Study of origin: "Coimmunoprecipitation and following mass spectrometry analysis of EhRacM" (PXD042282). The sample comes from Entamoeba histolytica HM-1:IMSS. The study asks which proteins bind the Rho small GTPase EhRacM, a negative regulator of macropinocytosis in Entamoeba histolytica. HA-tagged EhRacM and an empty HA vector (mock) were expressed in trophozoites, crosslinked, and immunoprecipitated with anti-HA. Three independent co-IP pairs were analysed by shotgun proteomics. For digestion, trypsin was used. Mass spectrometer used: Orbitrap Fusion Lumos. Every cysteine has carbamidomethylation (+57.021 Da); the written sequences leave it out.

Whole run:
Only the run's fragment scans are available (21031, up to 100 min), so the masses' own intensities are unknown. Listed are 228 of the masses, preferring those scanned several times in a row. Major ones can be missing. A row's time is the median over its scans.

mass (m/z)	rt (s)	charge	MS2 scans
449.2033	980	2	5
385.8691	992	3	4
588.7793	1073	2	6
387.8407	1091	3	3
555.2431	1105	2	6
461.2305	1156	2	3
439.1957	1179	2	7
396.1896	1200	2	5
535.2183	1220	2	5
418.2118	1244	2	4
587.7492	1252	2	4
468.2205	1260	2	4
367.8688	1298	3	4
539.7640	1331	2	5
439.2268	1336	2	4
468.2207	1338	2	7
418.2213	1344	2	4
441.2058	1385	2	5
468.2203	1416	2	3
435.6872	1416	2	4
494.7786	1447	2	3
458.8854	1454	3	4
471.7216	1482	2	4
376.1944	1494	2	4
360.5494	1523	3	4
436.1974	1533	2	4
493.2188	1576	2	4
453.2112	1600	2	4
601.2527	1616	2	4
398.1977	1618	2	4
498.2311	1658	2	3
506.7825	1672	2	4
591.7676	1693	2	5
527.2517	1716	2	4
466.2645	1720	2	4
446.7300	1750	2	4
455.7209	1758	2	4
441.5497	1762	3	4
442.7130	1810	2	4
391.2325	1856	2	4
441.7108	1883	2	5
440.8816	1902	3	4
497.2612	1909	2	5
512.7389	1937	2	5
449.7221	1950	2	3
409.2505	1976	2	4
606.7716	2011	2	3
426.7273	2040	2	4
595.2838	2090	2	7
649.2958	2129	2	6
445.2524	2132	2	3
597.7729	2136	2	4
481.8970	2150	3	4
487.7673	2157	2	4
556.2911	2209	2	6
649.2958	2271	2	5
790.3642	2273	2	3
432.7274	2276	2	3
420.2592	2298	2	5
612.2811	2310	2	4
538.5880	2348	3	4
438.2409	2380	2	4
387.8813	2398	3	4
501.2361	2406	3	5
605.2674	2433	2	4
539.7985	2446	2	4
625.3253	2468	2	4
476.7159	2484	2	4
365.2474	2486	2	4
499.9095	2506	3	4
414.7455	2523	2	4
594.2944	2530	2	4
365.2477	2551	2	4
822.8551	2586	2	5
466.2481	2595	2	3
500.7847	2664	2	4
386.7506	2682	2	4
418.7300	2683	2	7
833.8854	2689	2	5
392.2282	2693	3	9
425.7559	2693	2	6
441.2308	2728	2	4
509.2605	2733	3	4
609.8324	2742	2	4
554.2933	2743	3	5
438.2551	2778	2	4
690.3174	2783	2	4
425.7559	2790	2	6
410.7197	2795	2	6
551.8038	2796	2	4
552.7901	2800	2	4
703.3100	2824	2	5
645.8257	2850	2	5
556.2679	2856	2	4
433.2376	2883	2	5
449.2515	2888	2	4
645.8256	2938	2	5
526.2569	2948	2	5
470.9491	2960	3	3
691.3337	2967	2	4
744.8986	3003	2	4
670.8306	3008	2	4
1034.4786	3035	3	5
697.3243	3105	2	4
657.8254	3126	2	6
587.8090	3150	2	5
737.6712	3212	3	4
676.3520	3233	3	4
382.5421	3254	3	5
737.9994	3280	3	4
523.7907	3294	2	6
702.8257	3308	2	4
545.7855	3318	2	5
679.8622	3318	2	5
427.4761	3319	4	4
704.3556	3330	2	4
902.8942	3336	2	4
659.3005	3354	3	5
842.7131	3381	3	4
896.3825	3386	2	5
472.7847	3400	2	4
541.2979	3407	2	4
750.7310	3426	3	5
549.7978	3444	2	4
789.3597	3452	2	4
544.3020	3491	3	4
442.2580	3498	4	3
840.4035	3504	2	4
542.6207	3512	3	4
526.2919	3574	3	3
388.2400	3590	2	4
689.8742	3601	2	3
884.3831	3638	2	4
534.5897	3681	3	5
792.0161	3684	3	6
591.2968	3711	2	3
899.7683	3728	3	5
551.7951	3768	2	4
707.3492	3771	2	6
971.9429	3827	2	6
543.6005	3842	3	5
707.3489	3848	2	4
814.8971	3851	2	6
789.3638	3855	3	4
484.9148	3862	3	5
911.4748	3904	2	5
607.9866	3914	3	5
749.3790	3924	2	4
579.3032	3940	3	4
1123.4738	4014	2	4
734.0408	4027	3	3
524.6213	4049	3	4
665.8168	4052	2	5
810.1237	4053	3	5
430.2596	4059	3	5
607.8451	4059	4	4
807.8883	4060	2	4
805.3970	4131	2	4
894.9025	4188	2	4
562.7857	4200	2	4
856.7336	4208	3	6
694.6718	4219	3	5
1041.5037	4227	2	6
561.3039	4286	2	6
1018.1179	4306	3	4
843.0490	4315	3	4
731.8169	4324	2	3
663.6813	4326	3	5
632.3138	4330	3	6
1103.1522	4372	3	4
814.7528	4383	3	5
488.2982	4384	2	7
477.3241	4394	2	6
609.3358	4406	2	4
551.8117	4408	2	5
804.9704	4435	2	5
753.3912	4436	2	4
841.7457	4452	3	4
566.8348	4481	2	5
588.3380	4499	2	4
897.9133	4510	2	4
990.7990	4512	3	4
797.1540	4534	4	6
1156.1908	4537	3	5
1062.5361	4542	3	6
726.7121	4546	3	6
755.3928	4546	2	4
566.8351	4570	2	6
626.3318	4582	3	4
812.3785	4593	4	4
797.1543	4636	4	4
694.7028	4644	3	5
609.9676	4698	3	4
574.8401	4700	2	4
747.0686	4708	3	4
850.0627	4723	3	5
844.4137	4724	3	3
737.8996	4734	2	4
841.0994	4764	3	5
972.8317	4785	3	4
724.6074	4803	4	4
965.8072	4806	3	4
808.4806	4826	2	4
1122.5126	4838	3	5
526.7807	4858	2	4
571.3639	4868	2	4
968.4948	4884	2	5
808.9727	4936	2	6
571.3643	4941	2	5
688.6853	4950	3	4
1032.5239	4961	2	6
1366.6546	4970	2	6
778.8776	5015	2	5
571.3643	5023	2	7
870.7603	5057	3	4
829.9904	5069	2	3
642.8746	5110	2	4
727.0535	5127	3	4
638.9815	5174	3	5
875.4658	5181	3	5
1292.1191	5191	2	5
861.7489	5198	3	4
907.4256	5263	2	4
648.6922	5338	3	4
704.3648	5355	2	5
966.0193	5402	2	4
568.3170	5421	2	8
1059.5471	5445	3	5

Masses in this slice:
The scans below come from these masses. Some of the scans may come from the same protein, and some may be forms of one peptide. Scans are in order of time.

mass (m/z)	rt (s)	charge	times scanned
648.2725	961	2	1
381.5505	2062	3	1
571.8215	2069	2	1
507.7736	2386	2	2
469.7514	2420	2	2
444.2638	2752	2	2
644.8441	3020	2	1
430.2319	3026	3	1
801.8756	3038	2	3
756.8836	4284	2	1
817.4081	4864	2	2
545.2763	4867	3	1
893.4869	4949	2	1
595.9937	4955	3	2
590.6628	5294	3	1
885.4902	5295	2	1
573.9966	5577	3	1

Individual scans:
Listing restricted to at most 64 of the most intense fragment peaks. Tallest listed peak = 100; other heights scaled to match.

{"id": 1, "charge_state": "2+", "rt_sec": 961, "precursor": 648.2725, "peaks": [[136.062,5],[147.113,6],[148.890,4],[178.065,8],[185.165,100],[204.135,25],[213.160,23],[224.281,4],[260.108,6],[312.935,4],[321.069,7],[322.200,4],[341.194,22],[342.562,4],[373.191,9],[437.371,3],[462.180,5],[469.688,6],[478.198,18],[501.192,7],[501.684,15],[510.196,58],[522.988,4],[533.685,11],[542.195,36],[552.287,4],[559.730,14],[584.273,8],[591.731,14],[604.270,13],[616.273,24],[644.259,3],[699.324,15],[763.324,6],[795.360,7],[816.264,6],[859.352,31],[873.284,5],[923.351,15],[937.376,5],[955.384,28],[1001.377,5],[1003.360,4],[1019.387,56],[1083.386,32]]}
Top hit: LVCCM[Oxidation]M[Oxidation]QHGK
Certainty: 99%
Fragment ions:
147.113: y1
204.135: y2
341.194: y3
763.324: y6
923.351: y7
462.180: y7(2+)
1083.386: y8
542.195: y8(2+)
591.731: y9(2+)
213.160: b2
373.191: b3
552.287: y5-64
699.324: y6-64
859.352: y7-64
1019.387: y8-64
510.196: y8-64(2+)
533.685: y8-17(2+)
559.730: y9-64(2+)
185.165: a2
616.273: precursor-64(2+)
260.108: internal VC
321.069: internal CC

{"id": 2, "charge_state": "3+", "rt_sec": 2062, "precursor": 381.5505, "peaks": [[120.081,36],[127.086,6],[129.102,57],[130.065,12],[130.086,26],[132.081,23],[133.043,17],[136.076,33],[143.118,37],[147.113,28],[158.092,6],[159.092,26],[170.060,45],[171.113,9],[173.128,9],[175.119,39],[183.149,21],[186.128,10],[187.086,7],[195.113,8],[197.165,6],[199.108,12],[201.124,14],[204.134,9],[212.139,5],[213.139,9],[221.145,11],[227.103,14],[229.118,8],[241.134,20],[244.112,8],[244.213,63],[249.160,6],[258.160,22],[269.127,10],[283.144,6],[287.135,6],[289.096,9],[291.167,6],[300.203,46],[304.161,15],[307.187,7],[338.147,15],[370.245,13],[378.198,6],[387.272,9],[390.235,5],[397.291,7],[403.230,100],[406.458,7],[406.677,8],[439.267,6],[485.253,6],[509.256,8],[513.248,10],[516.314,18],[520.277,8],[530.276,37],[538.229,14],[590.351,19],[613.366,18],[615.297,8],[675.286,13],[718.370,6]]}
Top hit: KIQCPIVER
Certainty: 99%
Fragment ions:
175.119: y1
304.161: y2
403.230: y3
516.314: y4
613.366: y5
307.187: y5(2+)
370.245: b3
530.276: b4
158.092: y1-17
287.135: y2-17
378.198: y6-18(2+)
513.248: b4-17
133.043: immonium C(cam)

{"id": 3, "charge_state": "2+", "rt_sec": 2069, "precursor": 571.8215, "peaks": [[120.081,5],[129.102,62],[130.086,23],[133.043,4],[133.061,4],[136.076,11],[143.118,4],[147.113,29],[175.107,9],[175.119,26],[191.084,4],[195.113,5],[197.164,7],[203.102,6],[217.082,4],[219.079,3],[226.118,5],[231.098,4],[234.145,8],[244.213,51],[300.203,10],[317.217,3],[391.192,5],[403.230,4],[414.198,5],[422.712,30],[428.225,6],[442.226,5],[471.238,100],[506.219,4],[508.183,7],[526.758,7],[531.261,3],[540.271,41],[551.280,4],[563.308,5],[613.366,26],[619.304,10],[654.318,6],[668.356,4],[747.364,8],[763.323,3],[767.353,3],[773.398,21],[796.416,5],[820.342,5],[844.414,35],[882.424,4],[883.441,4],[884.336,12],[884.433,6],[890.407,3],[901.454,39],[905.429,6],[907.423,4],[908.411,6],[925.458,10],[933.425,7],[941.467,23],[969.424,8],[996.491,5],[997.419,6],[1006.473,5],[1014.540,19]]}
The same neutral mass as scan 2, in a different charge state and at about the same time. Recurring here: that scan's y1, y3 and y5.
Top hit: KIQCPIVER
Certainty: 99%
Fragment ions:
175.119: y1
403.230: y3
613.366: y5
773.398: y6
901.454: y7
1014.540: y8
883.441: y7-18
884.433: y7-17
442.226: y7-18(2+)
563.308: precursor-17(2+)
133.043: immonium C(cam)

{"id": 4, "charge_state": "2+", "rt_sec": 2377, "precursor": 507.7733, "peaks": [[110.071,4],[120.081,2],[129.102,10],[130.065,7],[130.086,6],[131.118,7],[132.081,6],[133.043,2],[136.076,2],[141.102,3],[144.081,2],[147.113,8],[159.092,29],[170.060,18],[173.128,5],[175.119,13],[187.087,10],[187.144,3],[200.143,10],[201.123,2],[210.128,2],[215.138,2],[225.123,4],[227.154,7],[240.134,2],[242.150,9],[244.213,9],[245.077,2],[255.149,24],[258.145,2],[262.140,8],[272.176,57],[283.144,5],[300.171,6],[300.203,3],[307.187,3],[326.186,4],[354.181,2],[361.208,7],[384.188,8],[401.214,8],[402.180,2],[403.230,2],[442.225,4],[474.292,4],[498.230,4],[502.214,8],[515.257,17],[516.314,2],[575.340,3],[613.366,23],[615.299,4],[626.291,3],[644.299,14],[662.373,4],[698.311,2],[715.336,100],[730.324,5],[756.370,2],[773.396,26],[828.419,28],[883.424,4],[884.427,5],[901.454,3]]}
Relative to scan 3, this peptide measures about 128.10 Da lighter. The peaks in common include scan 3's y1, y3, y5, y6 and y7.
Top hit: IQCPIVER
Certainty: 99%
Fragment ions:
175.119: y1
403.230: y3
516.314: y4
613.366: y5
307.187: y5(2+)
773.396: y6
901.454: y7
242.150: b2
402.180: b3
756.370: y6-17
884.427: y7-17
442.225: y7-18(2+)
225.123: b2-17
133.043: immonium C(cam)
Likely also present: KEEDLDESTIVDK, charge 3, m/z 507.58; its peaks: y1 147.113, b2 258.145, y2 262.140, y3 361.208, y4 474.292, b4 502.214, y5 575.340, b5 615.299, y6 662.373, b6 730.324

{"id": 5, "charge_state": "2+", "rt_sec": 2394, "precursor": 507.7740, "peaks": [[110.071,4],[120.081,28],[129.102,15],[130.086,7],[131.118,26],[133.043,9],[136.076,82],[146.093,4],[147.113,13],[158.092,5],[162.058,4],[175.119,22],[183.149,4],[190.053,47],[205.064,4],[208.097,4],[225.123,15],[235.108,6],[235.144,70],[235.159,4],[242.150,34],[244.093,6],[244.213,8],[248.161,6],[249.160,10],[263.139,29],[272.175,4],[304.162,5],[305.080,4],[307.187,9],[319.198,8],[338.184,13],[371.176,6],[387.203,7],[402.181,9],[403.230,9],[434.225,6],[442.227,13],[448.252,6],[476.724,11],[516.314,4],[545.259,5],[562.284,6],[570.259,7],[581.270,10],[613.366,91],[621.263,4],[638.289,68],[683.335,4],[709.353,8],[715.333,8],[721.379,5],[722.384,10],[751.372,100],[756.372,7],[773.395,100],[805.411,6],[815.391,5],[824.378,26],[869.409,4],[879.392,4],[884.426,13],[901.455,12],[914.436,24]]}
The same precursor as scan 4 and at about the same time. Recurring here: that scan's b3, y1, y3, y4, y5, y5(2+), y6 and y7.
Top hit: IQCPIVER
Certainty: 99%
Fragment ions:
175.119: y1
304.162: y2
403.230: y3
516.314: y4
613.366: y5
307.187: y5(2+)
773.395: y6
387.203: y6(2+)
901.455: y7
242.150: b2
402.181: b3
158.092: y1-17
756.372: y6-17
884.426: y7-17
442.227: y7-18(2+)
225.123: b2-17
371.176: internal CPI
133.043: immonium C(cam)

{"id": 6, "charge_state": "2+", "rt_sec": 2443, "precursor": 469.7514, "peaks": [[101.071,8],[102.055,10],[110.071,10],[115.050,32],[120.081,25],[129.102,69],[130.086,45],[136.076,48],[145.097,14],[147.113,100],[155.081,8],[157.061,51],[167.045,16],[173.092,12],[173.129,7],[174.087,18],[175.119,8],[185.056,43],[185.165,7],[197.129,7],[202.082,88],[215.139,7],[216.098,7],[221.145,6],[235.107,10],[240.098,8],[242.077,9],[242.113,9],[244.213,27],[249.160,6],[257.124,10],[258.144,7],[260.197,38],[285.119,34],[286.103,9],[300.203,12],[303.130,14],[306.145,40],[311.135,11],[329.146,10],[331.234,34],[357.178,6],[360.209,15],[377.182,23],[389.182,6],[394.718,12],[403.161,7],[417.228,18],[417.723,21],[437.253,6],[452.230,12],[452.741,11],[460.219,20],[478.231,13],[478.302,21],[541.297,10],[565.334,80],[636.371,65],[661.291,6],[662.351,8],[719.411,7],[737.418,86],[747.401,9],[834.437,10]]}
Top hit: SNTASFAIK
Certainty: 99%
Fragment ions:
147.113: y1
260.197: y2
331.234: y3
478.302: y4
565.334: y5
636.371: y6
737.418: y7
202.082: b2
303.130: b3
129.102: y1-18
130.086: y1-17
719.411: y7-18
360.209: y7-18(2+)
834.437: y8-17
417.228: y8-18(2+)
417.723: y8-17(2+)
185.056: b2-17
285.119: b3-18
286.103: b3-17
661.291: b7-18
174.087: a2
145.097: internal TA-28
155.081: internal TA-18
173.092: internal TA
216.098: internal NT
235.107: internal SF
306.145: internal ASF
377.182: internal ASFA
120.081: immonium F

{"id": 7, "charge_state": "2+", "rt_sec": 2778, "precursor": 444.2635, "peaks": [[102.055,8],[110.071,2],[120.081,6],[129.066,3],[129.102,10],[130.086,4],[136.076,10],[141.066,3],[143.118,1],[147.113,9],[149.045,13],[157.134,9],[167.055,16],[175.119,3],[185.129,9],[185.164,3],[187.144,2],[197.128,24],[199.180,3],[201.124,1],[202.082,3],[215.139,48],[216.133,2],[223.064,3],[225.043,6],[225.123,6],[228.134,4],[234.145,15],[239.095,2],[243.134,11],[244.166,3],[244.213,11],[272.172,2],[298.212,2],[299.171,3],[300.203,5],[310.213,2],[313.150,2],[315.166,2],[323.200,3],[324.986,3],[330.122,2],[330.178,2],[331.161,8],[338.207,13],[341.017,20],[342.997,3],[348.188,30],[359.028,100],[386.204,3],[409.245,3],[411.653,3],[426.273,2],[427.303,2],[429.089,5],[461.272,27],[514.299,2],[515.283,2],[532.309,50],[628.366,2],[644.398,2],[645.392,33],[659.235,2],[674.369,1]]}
Top hit: ELLAINSK
Certainty: 99%
Fragment ions:
147.113: y1
234.145: y2
348.188: y3
461.272: y4
532.309: y5
645.392: y6
323.200: y6(2+)
243.134: b2
129.102: y1-18
130.086: y1-17
216.133: y2-18
330.178: y3-18
331.161: y3-17
514.299: y5-18
515.283: y5-17
628.366: y6-17
225.123: b2-18
338.207: b3-18
409.245: b4-18
102.055: a1
215.139: a2
157.134: internal LA-28
185.129: internal LA
202.082: internal NS
228.134: internal IN
298.212: internal LLA
299.171: internal AIN
315.166: internal INS
386.204: internal AINS

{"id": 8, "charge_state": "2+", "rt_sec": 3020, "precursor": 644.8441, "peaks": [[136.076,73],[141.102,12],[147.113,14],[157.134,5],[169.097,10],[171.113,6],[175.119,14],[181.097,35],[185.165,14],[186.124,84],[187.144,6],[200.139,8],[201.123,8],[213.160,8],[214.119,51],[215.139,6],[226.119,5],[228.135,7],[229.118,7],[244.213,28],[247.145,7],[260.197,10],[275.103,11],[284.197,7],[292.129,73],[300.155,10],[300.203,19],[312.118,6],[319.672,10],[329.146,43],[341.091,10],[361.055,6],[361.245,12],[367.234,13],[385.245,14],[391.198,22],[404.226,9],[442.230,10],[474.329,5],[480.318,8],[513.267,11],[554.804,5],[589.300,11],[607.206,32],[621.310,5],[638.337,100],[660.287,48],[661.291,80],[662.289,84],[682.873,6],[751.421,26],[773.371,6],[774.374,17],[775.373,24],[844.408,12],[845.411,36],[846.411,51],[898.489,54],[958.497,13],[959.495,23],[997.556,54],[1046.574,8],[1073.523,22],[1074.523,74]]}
Top hit: YQVFLPHTAGR
Certainty: 99%
Fragment ions:
175.119: y1
404.226: y4
638.337: y6
319.672: y6(2+)
751.421: y7
898.489: y8
997.556: y9
292.129: b2
391.198: b3
621.310: y6-17
554.804: y10-17(2+)
275.103: b2-17
136.076: immonium Y

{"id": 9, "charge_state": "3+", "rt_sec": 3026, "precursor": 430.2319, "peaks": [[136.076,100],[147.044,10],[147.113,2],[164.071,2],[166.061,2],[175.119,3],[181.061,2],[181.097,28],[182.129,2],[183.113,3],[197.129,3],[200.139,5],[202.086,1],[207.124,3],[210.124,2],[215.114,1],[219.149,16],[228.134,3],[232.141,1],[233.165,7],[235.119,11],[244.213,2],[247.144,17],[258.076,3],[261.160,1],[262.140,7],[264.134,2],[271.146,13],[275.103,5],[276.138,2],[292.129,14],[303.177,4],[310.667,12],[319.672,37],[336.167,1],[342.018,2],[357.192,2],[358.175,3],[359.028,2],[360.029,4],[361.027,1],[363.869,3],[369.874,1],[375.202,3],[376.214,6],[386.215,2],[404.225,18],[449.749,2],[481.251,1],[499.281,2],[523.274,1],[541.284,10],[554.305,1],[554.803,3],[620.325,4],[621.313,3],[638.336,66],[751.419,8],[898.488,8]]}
Same neutral mass as scan 8, at another charge and at about the same time. The peaks in common include scan 8's b2, y1, y4, y6, y6(2+), y7 and y8.
Top hit: YQVFLPHTAGR
Certainty: 99%
Fragment ions:
175.119: y1
232.141: y2
303.177: y3
404.225: y4
541.284: y5
271.146: y5(2+)
638.336: y6
319.672: y6(2+)
751.419: y7
376.214: y7(2+)
898.488: y8
449.749: y8(2+)
499.281: y9(2+)
292.129: b2
215.114: y2-17
386.215: y4-18
523.274: y5-18
262.140: y5-18(2+)
620.325: y6-18
621.313: y6-17
310.667: y6-18(2+)
554.305: y10-18(2+)
554.803: y10-17(2+)
275.103: b2-17
264.134: a2
200.139: internal QV-28
207.124: internal PH-28
219.149: internal VF-28
228.134: internal QV
233.165: internal FL-28
235.119: internal PH
247.144: internal VF
261.160: internal FL
336.167: internal PHT
375.202: internal QVF
136.076: immonium Y

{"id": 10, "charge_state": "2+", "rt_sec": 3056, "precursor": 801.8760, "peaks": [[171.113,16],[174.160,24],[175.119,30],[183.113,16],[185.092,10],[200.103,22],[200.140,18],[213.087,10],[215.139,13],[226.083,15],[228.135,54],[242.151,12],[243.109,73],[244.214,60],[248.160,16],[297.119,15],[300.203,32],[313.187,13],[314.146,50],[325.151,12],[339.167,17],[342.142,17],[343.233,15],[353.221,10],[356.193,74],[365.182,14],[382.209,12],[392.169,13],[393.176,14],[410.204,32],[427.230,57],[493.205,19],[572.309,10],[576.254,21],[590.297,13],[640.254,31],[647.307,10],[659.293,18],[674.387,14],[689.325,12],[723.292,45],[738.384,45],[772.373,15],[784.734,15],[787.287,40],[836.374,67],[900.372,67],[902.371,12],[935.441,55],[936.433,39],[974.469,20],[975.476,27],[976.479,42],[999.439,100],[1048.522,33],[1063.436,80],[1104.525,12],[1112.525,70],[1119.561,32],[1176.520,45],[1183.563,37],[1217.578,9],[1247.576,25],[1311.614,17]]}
Top hit: INQALYLM[Oxidation]TM[Oxidation]GCR
Certainty: 99%
Fragment ions:
175.119: y1
392.169: y3
640.254: y5
787.287: y6
900.372: y7
1063.436: y8
1176.520: y9
228.135: b2
356.193: b3
427.230: b4
576.254: y5-64
723.292: y6-64
836.374: y7-64
999.439: y8-64
1112.525: y9-64
1183.563: y10-64
1311.614: y11-64
339.167: b3-17
410.204: b4-17
200.140: a2
313.187: internal QAL
314.146: internal NQA

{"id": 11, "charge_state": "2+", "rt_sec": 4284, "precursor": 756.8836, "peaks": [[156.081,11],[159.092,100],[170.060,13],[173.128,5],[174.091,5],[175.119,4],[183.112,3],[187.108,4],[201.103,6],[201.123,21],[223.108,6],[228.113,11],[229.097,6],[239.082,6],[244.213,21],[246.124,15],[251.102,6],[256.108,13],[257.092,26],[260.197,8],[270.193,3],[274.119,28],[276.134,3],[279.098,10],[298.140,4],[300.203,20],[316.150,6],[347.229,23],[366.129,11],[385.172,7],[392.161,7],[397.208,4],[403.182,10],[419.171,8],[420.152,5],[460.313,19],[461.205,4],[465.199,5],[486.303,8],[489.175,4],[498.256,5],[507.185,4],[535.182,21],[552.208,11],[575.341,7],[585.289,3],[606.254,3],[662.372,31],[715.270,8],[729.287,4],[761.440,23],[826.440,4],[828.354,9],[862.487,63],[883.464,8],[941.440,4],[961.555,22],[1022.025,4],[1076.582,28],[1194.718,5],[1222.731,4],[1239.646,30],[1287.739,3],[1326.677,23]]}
Top hit: WSYDVTVSDISLK
Certainty: 99%
Fragment ions:
260.197: y2
347.229: y3
460.313: y4
575.341: y5
662.372: y6
761.440: y7
862.487: y8
961.555: y9
1076.582: y10
1239.646: y11
1326.677: y12
274.119: b2
552.208: b4
256.108: b2-18
419.171: b3-18
246.124: a2
173.128: internal VT-28
183.112: internal VT-18
187.108: internal VS
201.123: internal VT
223.108: internal SY-28
251.102: internal SY
279.098: internal YD
298.140: internal DVT-18
316.150: internal DVT
366.129: internal SYD
403.182: internal TVSD
465.199: internal SYDV
159.092: immonium W

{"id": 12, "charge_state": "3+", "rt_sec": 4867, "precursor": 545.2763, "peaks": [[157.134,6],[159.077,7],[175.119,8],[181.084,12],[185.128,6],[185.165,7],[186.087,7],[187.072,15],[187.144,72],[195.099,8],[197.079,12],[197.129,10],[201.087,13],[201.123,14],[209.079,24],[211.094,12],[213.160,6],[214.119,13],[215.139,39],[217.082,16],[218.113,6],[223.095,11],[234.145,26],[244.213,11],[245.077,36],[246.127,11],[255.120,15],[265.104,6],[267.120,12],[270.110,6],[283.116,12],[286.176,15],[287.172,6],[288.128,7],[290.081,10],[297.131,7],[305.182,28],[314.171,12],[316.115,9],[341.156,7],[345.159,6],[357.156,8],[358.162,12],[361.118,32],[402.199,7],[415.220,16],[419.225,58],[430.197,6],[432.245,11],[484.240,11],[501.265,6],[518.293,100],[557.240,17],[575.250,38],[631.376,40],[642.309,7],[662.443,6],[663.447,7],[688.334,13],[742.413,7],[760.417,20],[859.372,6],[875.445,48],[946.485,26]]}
Top hit: TLAECLADEIVNASK
Certainty: 99%
Fragment ions:
234.145: y2
305.182: y3
419.225: y4
518.293: y5
631.376: y6
760.417: y7
875.445: y8
946.485: y9
215.139: b2
286.176: b3
415.220: b4
575.250: b5
688.334: b6
287.172: y3-18
402.199: y4-17
501.265: y5-17
742.413: y7-18
197.129: b2-18
557.240: b5-18
187.144: a2
157.134: internal LA-28
159.077: internal AS
185.128: internal LA
185.165: internal IV-28
186.087: internal NA
187.072: internal AD
201.087: internal AE
213.160: internal IV
214.119: internal VN
217.082: internal DE-28
245.077: internal DE
290.081: internal EC
314.171: internal LAE
316.115: internal ADE
345.159: internal CLA
358.162: internal DEI
361.118: internal AEC

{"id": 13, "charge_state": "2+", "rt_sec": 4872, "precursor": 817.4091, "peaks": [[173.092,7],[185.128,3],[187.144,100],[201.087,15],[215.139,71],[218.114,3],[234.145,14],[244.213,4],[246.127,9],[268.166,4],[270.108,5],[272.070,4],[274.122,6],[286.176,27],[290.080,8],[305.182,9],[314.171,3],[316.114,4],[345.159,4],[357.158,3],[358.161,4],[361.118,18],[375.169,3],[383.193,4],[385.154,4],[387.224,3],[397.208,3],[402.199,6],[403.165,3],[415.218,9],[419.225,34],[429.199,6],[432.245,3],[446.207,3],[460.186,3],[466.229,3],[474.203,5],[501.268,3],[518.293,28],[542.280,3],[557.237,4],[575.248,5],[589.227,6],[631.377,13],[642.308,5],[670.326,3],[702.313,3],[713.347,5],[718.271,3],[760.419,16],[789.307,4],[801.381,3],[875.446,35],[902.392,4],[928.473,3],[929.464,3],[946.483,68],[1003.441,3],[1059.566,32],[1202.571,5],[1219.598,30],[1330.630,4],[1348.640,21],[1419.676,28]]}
The same neutral mass as scan 12, in a different charge state and at about the same time. The peaks in common include scan 12's y2, y3, y4, y5, y6, y7, y8 and y9.
Top hit: TLAECLADEIVNASK
Certainty: 99%
Fragment ions:
234.145: y2
305.182: y3
419.225: y4
518.293: y5
631.377: y6
760.419: y7
875.446: y8
946.483: y9
1059.566: y10
1219.598: y11
1348.640: y12
1419.676: y13
215.139: b2
286.176: b3
415.218: b4
575.248: b5
1003.441: b9
402.199: y4-17
501.268: y5-17
928.473: y9-18
929.464: y9-17
1202.571: y11-17
1330.630: y12-18
268.166: b3-18
397.208: b4-18
557.237: b5-18
670.326: b6-18
187.144: a2
387.224: a4
173.092: internal AE-28
185.128: internal LA
201.087: internal AE
246.127: internal CL-28
272.070: internal EC-18
274.122: internal CL
290.080: internal EC
314.171: internal LAE
316.114: internal ADE
345.159: internal CLA
358.161: internal DEI
361.118: internal AEC
385.154: internal ECL-18
403.165: internal ECL
429.199: internal LADE
460.186: internal CLAD
474.203: internal LAEC

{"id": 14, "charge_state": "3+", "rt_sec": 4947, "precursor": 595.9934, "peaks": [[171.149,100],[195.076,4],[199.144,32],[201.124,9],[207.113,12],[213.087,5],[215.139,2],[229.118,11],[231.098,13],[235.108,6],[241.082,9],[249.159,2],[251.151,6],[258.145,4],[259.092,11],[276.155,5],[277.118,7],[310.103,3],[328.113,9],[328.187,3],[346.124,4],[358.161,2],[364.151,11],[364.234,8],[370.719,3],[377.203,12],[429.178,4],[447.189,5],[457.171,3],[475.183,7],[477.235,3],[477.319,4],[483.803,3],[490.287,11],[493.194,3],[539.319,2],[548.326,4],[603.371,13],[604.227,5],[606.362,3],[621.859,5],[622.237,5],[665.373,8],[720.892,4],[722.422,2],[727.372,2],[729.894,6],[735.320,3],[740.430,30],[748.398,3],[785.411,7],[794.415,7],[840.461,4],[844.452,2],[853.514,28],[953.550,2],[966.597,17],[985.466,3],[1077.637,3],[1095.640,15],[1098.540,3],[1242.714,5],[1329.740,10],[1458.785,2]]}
Top hit: VVEESFEIIHLLTEK
Certainty: 99%
Fragment ions:
276.155: y2
377.203: y3
490.287: y4
603.371: y5
740.430: y6
370.719: y6(2+)
853.514: y7
966.597: y8
483.803: y8(2+)
1095.640: y9
548.326: y9(2+)
1242.714: y10
621.859: y10(2+)
1329.740: y11
665.373: y11(2+)
1458.785: y12
729.894: y12(2+)
794.415: y13(2+)
199.144: b2
328.187: b3
258.145: y2-18
722.422: y6-18
1077.637: y9-18
539.319: y9-18(2+)
720.892: y12-18(2+)
785.411: y13-18(2+)
171.149: a2
201.124: internal VE-28
207.113: internal SF-28
213.087: internal TE-18
215.139: internal LT
229.118: internal VE
231.098: internal TE
235.108: internal SF
241.082: internal EE-18
251.151: internal IH
259.092: internal EE
277.118: internal FE
328.113: internal EES-18
346.124: internal EES
358.161: internal VEE
364.151: internal ESF
364.234: internal IIH
477.235: internal SFEI
477.319: internal IIHL
493.194: internal EESF

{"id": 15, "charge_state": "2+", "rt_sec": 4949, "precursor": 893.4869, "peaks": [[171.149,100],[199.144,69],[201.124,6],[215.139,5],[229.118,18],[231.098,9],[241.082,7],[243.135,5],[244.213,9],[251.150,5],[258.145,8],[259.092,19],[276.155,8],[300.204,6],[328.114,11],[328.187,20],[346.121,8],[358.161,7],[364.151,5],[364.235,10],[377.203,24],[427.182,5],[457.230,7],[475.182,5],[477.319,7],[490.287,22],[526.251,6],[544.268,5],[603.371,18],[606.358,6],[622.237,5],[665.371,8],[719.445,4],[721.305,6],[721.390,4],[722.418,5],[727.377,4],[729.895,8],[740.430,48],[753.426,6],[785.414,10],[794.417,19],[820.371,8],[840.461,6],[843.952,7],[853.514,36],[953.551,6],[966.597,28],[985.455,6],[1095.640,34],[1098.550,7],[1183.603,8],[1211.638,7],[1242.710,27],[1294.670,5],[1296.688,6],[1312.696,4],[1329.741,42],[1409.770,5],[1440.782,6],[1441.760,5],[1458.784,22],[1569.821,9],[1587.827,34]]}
The same neutral mass as scan 14, in a different charge state and at about the same time. Shared peaks include scan 14's y8, y9, y10, y11, y11(2+), y12, y12(2+) and y13(2+).
Top hit: VVEESFEIIHLLTEK
Certainty: 99%
Fragment ions:
276.155: y2
377.203: y3
490.287: y4
603.371: y5
740.430: y6
853.514: y7
966.597: y8
1095.640: y9
1242.710: y10
1329.741: y11
665.371: y11(2+)
1458.784: y12
729.895: y12(2+)
1587.827: y13
794.417: y13(2+)
843.952: y14(2+)
199.144: b2
328.187: b3
457.230: b4
820.371: b7
1183.603: b10
1296.688: b11
1409.770: b12
258.145: y2-18
722.418: y6-18
1440.782: y12-18
1441.760: y12-17
1569.821: y13-18
785.414: y13-18(2+)
526.251: b5-18
171.149: a2
201.124: internal VE-28
215.139: internal LT
229.118: internal VE
231.098: internal TE
241.082: internal EE-18
243.135: internal EI
251.150: internal IH
259.092: internal EE
358.161: internal VEE
364.151: internal ESF
364.235: internal IIH
477.319: internal IIHL

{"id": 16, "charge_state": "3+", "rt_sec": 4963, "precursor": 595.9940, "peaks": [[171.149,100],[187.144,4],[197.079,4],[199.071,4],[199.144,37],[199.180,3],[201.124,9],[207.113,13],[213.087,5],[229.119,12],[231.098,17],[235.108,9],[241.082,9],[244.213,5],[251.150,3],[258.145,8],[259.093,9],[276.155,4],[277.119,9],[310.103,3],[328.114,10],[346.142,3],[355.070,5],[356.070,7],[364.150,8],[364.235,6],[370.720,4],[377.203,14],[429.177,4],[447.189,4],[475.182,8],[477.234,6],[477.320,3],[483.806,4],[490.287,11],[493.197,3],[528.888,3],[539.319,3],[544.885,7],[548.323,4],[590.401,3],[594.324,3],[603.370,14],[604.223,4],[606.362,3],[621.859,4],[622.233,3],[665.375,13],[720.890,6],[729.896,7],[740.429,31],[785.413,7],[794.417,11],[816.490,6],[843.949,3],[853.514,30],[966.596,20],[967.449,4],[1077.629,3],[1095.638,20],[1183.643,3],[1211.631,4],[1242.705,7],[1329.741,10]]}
The same neutral mass as scan 15, at another charge and at about the same time. The peaks in common include that scan's y8, y9, y10, y11, y11(2+), y12(2+), y13(2+) and y14(2+).
Top hit: VVEESFEIIHLLTEK
Certainty: 99%
Fragment ions:
276.155: y2
377.203: y3
490.287: y4
603.370: y5
740.429: y6
370.720: y6(2+)
853.514: y7
966.596: y8
483.806: y8(2+)
1095.638: y9
548.323: y9(2+)
1242.705: y10
621.859: y10(2+)
1329.741: y11
665.375: y11(2+)
729.896: y12(2+)
794.417: y13(2+)
843.949: y14(2+)
199.144: b2
258.145: y2-18
1077.629: y9-18
539.319: y9-18(2+)
720.890: y12-18(2+)
785.413: y13-18(2+)
171.149: a2
201.124: internal VE-28
207.113: internal SF-28
213.087: internal TE-18
229.119: internal VE
231.098: internal TE
235.108: internal SF
241.082: internal EE-18
251.150: internal IH
259.093: internal EE
277.119: internal FE
346.142: internal ESF-18
364.150: internal ESF
364.235: internal IIH
477.234: internal SFEI
477.320: internal IIHL

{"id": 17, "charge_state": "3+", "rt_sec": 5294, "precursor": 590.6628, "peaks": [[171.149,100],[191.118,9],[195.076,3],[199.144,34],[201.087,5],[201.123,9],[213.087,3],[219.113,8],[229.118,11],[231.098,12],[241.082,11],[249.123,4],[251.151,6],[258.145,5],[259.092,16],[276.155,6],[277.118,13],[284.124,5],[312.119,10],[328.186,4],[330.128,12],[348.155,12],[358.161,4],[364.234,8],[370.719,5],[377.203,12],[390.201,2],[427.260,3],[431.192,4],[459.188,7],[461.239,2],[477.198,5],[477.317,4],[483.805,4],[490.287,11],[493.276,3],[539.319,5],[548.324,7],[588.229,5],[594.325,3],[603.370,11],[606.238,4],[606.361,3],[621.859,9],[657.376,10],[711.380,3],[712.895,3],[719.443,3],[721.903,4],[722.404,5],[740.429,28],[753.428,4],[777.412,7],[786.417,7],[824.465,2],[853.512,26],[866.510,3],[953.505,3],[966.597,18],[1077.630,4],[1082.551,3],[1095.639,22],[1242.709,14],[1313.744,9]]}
Top hit: VVEEAFEIIHLLTEK
Certainty: 99%
Fragment ions:
276.155: y2
377.203: y3
490.287: y4
603.370: y5
740.429: y6
370.719: y6(2+)
853.512: y7
427.260: y7(2+)
966.597: y8
483.805: y8(2+)
1095.639: y9
548.324: y9(2+)
1242.709: y10
621.859: y10(2+)
1313.744: y11
657.376: y11(2+)
721.903: y12(2+)
786.417: y13(2+)
199.144: b2
328.186: b3
258.145: y2-18
1077.630: y9-18
539.319: y9-18(2+)
712.895: y12-18(2+)
777.412: y13-18(2+)
171.149: a2
191.118: internal AF-28
201.087: internal EA
201.123: internal VE-28
213.087: internal TE-18
219.113: internal AF
229.118: internal VE
231.098: internal TE
241.082: internal EE-18
249.123: internal FE-28
251.151: internal IH
259.092: internal EE
277.118: internal FE
312.119: internal EEA-18
330.128: internal EEA
348.155: internal EAF
358.161: internal VEE
364.234: internal IIH
390.201: internal FEI
461.239: internal AFEI
477.198: internal EEAF
477.317: internal IIHL
493.276: internal EIIH
722.404: y12(2+)+i

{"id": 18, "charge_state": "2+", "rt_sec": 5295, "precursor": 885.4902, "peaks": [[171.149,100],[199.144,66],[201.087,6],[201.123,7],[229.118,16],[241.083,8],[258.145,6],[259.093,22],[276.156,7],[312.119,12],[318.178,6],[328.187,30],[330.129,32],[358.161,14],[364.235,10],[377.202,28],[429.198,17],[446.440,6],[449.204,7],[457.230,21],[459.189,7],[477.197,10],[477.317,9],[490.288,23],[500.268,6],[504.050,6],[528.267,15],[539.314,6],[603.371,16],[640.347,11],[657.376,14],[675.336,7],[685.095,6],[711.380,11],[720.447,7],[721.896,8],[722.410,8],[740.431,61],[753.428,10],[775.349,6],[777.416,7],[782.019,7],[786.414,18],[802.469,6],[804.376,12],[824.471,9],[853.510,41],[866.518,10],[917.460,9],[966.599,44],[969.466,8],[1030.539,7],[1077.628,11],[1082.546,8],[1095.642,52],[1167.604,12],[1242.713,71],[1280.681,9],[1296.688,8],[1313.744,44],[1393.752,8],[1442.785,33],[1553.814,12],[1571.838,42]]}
The same neutral mass as scan 17, at another charge and at about the same time. The peaks in common include that scan's y7, y8, y9, y10, y11, y11(2+), y12(2+) and y13(2+).
Top hit: VVEEAFEIIHLLTEK
Certainty: 99%
Fragment ions:
276.156: y2
377.202: y3
490.288: y4
603.371: y5
740.431: y6
853.510: y7
966.599: y8
1095.642: y9
1242.713: y10
1313.744: y11
657.376: y11(2+)
1442.785: y12
721.896: y12(2+)
1571.838: y13
786.414: y13(2+)
199.144: b2
328.187: b3
457.230: b4
528.267: b5
675.336: b6
804.376: b7
917.460: b8
1030.539: b9
1167.604: b10
1280.681: b11
258.145: y2-18
1077.628: y9-18
539.314: y9-18(2+)
1553.814: y13-18
777.416: y13-18(2+)
171.149: a2
500.268: a5
201.087: internal EA
201.123: internal VE-28
229.118: internal VE
241.083: internal EE-18
259.093: internal EE
312.119: internal EEA-18
330.129: internal EEA
358.161: internal VEE
364.235: internal IIH
429.198: internal VEEA
477.197: internal EEAF
477.317: internal IIHL

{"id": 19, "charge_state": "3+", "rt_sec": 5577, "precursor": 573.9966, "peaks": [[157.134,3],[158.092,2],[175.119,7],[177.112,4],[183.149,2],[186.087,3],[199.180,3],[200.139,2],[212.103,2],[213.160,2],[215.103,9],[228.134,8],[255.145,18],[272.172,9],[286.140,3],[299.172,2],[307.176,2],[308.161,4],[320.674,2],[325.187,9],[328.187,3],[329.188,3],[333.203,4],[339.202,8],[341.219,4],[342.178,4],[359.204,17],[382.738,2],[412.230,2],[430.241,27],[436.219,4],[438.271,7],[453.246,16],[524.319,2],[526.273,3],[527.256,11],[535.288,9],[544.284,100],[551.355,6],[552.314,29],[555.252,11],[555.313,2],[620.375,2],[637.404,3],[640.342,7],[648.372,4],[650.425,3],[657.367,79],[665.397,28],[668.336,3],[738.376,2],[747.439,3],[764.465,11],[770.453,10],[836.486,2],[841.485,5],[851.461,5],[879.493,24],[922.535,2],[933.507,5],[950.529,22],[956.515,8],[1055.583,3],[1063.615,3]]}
Top hit: NPIQVLVDAIINASPR
Certainty: 99%
Fragment ions:
175.119: y1
272.172: y2
359.204: y3
430.241: y4
544.284: y5
657.367: y6
329.188: y6(2+)
770.453: y7
841.485: y8
956.515: y9
1055.583: y10
212.103: b2
325.187: b3
453.246: b4
552.314: b5
665.397: b6
764.465: b7
879.493: b8
950.529: b9
1063.615: b10
158.092: y1-17
255.145: y2-17
342.178: y3-17
412.230: y4-18
526.273: y5-18
527.256: y5-17
640.342: y6-17
320.674: y6-17(2+)
307.176: b3-18
308.161: b3-17
436.219: b4-17
535.288: b5-17
648.372: b6-17
747.439: b7-17
933.507: b9-17
524.319: a5
637.404: a6
922.535: a9
186.087: internal NA
200.139: internal QV-28
213.160: internal VL
215.103: internal VD
228.134: internal QV
286.140: internal VDA
299.172: internal INA
328.187: internal LVD
339.202: internal PIQ
341.219: internal IQV
438.271: internal PIQV
551.355: internal PIQVL
650.425: internal PIQVLV

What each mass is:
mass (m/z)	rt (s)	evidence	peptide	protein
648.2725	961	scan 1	LVCCM[Oxidation]M[Oxidation]QHGK	RPS5
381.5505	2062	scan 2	KIQCPIVER	RPS5
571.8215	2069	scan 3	KIQCPIVER	RPS5
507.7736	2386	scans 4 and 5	IQCPIVER	RPS5
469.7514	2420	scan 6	SNTASFAIK	RPS5
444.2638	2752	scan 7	ELLAINSK	RPS5
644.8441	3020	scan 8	YQVFLPHTAGR	RPS5
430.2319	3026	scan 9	YQVFLPHTAGR	RPS5
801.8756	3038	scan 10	INQALYLM[Oxidation]TM[Oxidation]GCR	RPS5
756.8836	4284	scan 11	WSYDVTVSDISLK	RPS5
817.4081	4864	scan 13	TLAECLADEIVNASK	RPS5
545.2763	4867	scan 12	TLAECLADEIVNASK	RPS5
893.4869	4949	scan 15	VVEESFEIIHLLTEK	RPS5
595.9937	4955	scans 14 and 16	VVEESFEIIHLLTEK	RPS5
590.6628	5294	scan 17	VVEEAFEIIHLLTEK	a variant or close relative of RPS5
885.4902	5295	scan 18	VVEEAFEIIHLLTEK	a variant or close relative of RPS5
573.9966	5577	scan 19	NPIQVLVDAIINASPR	RPS5

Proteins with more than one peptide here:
- Scans 1, 2, 3, 4, 5, 6, 7, 8, 9, 10, 11, 12, 13, 14, 15, 16, 17, 18 and 19: 12 peptides of Small ribosomal subunit protein uS7 (RPS5, O15587) or of its close relatives.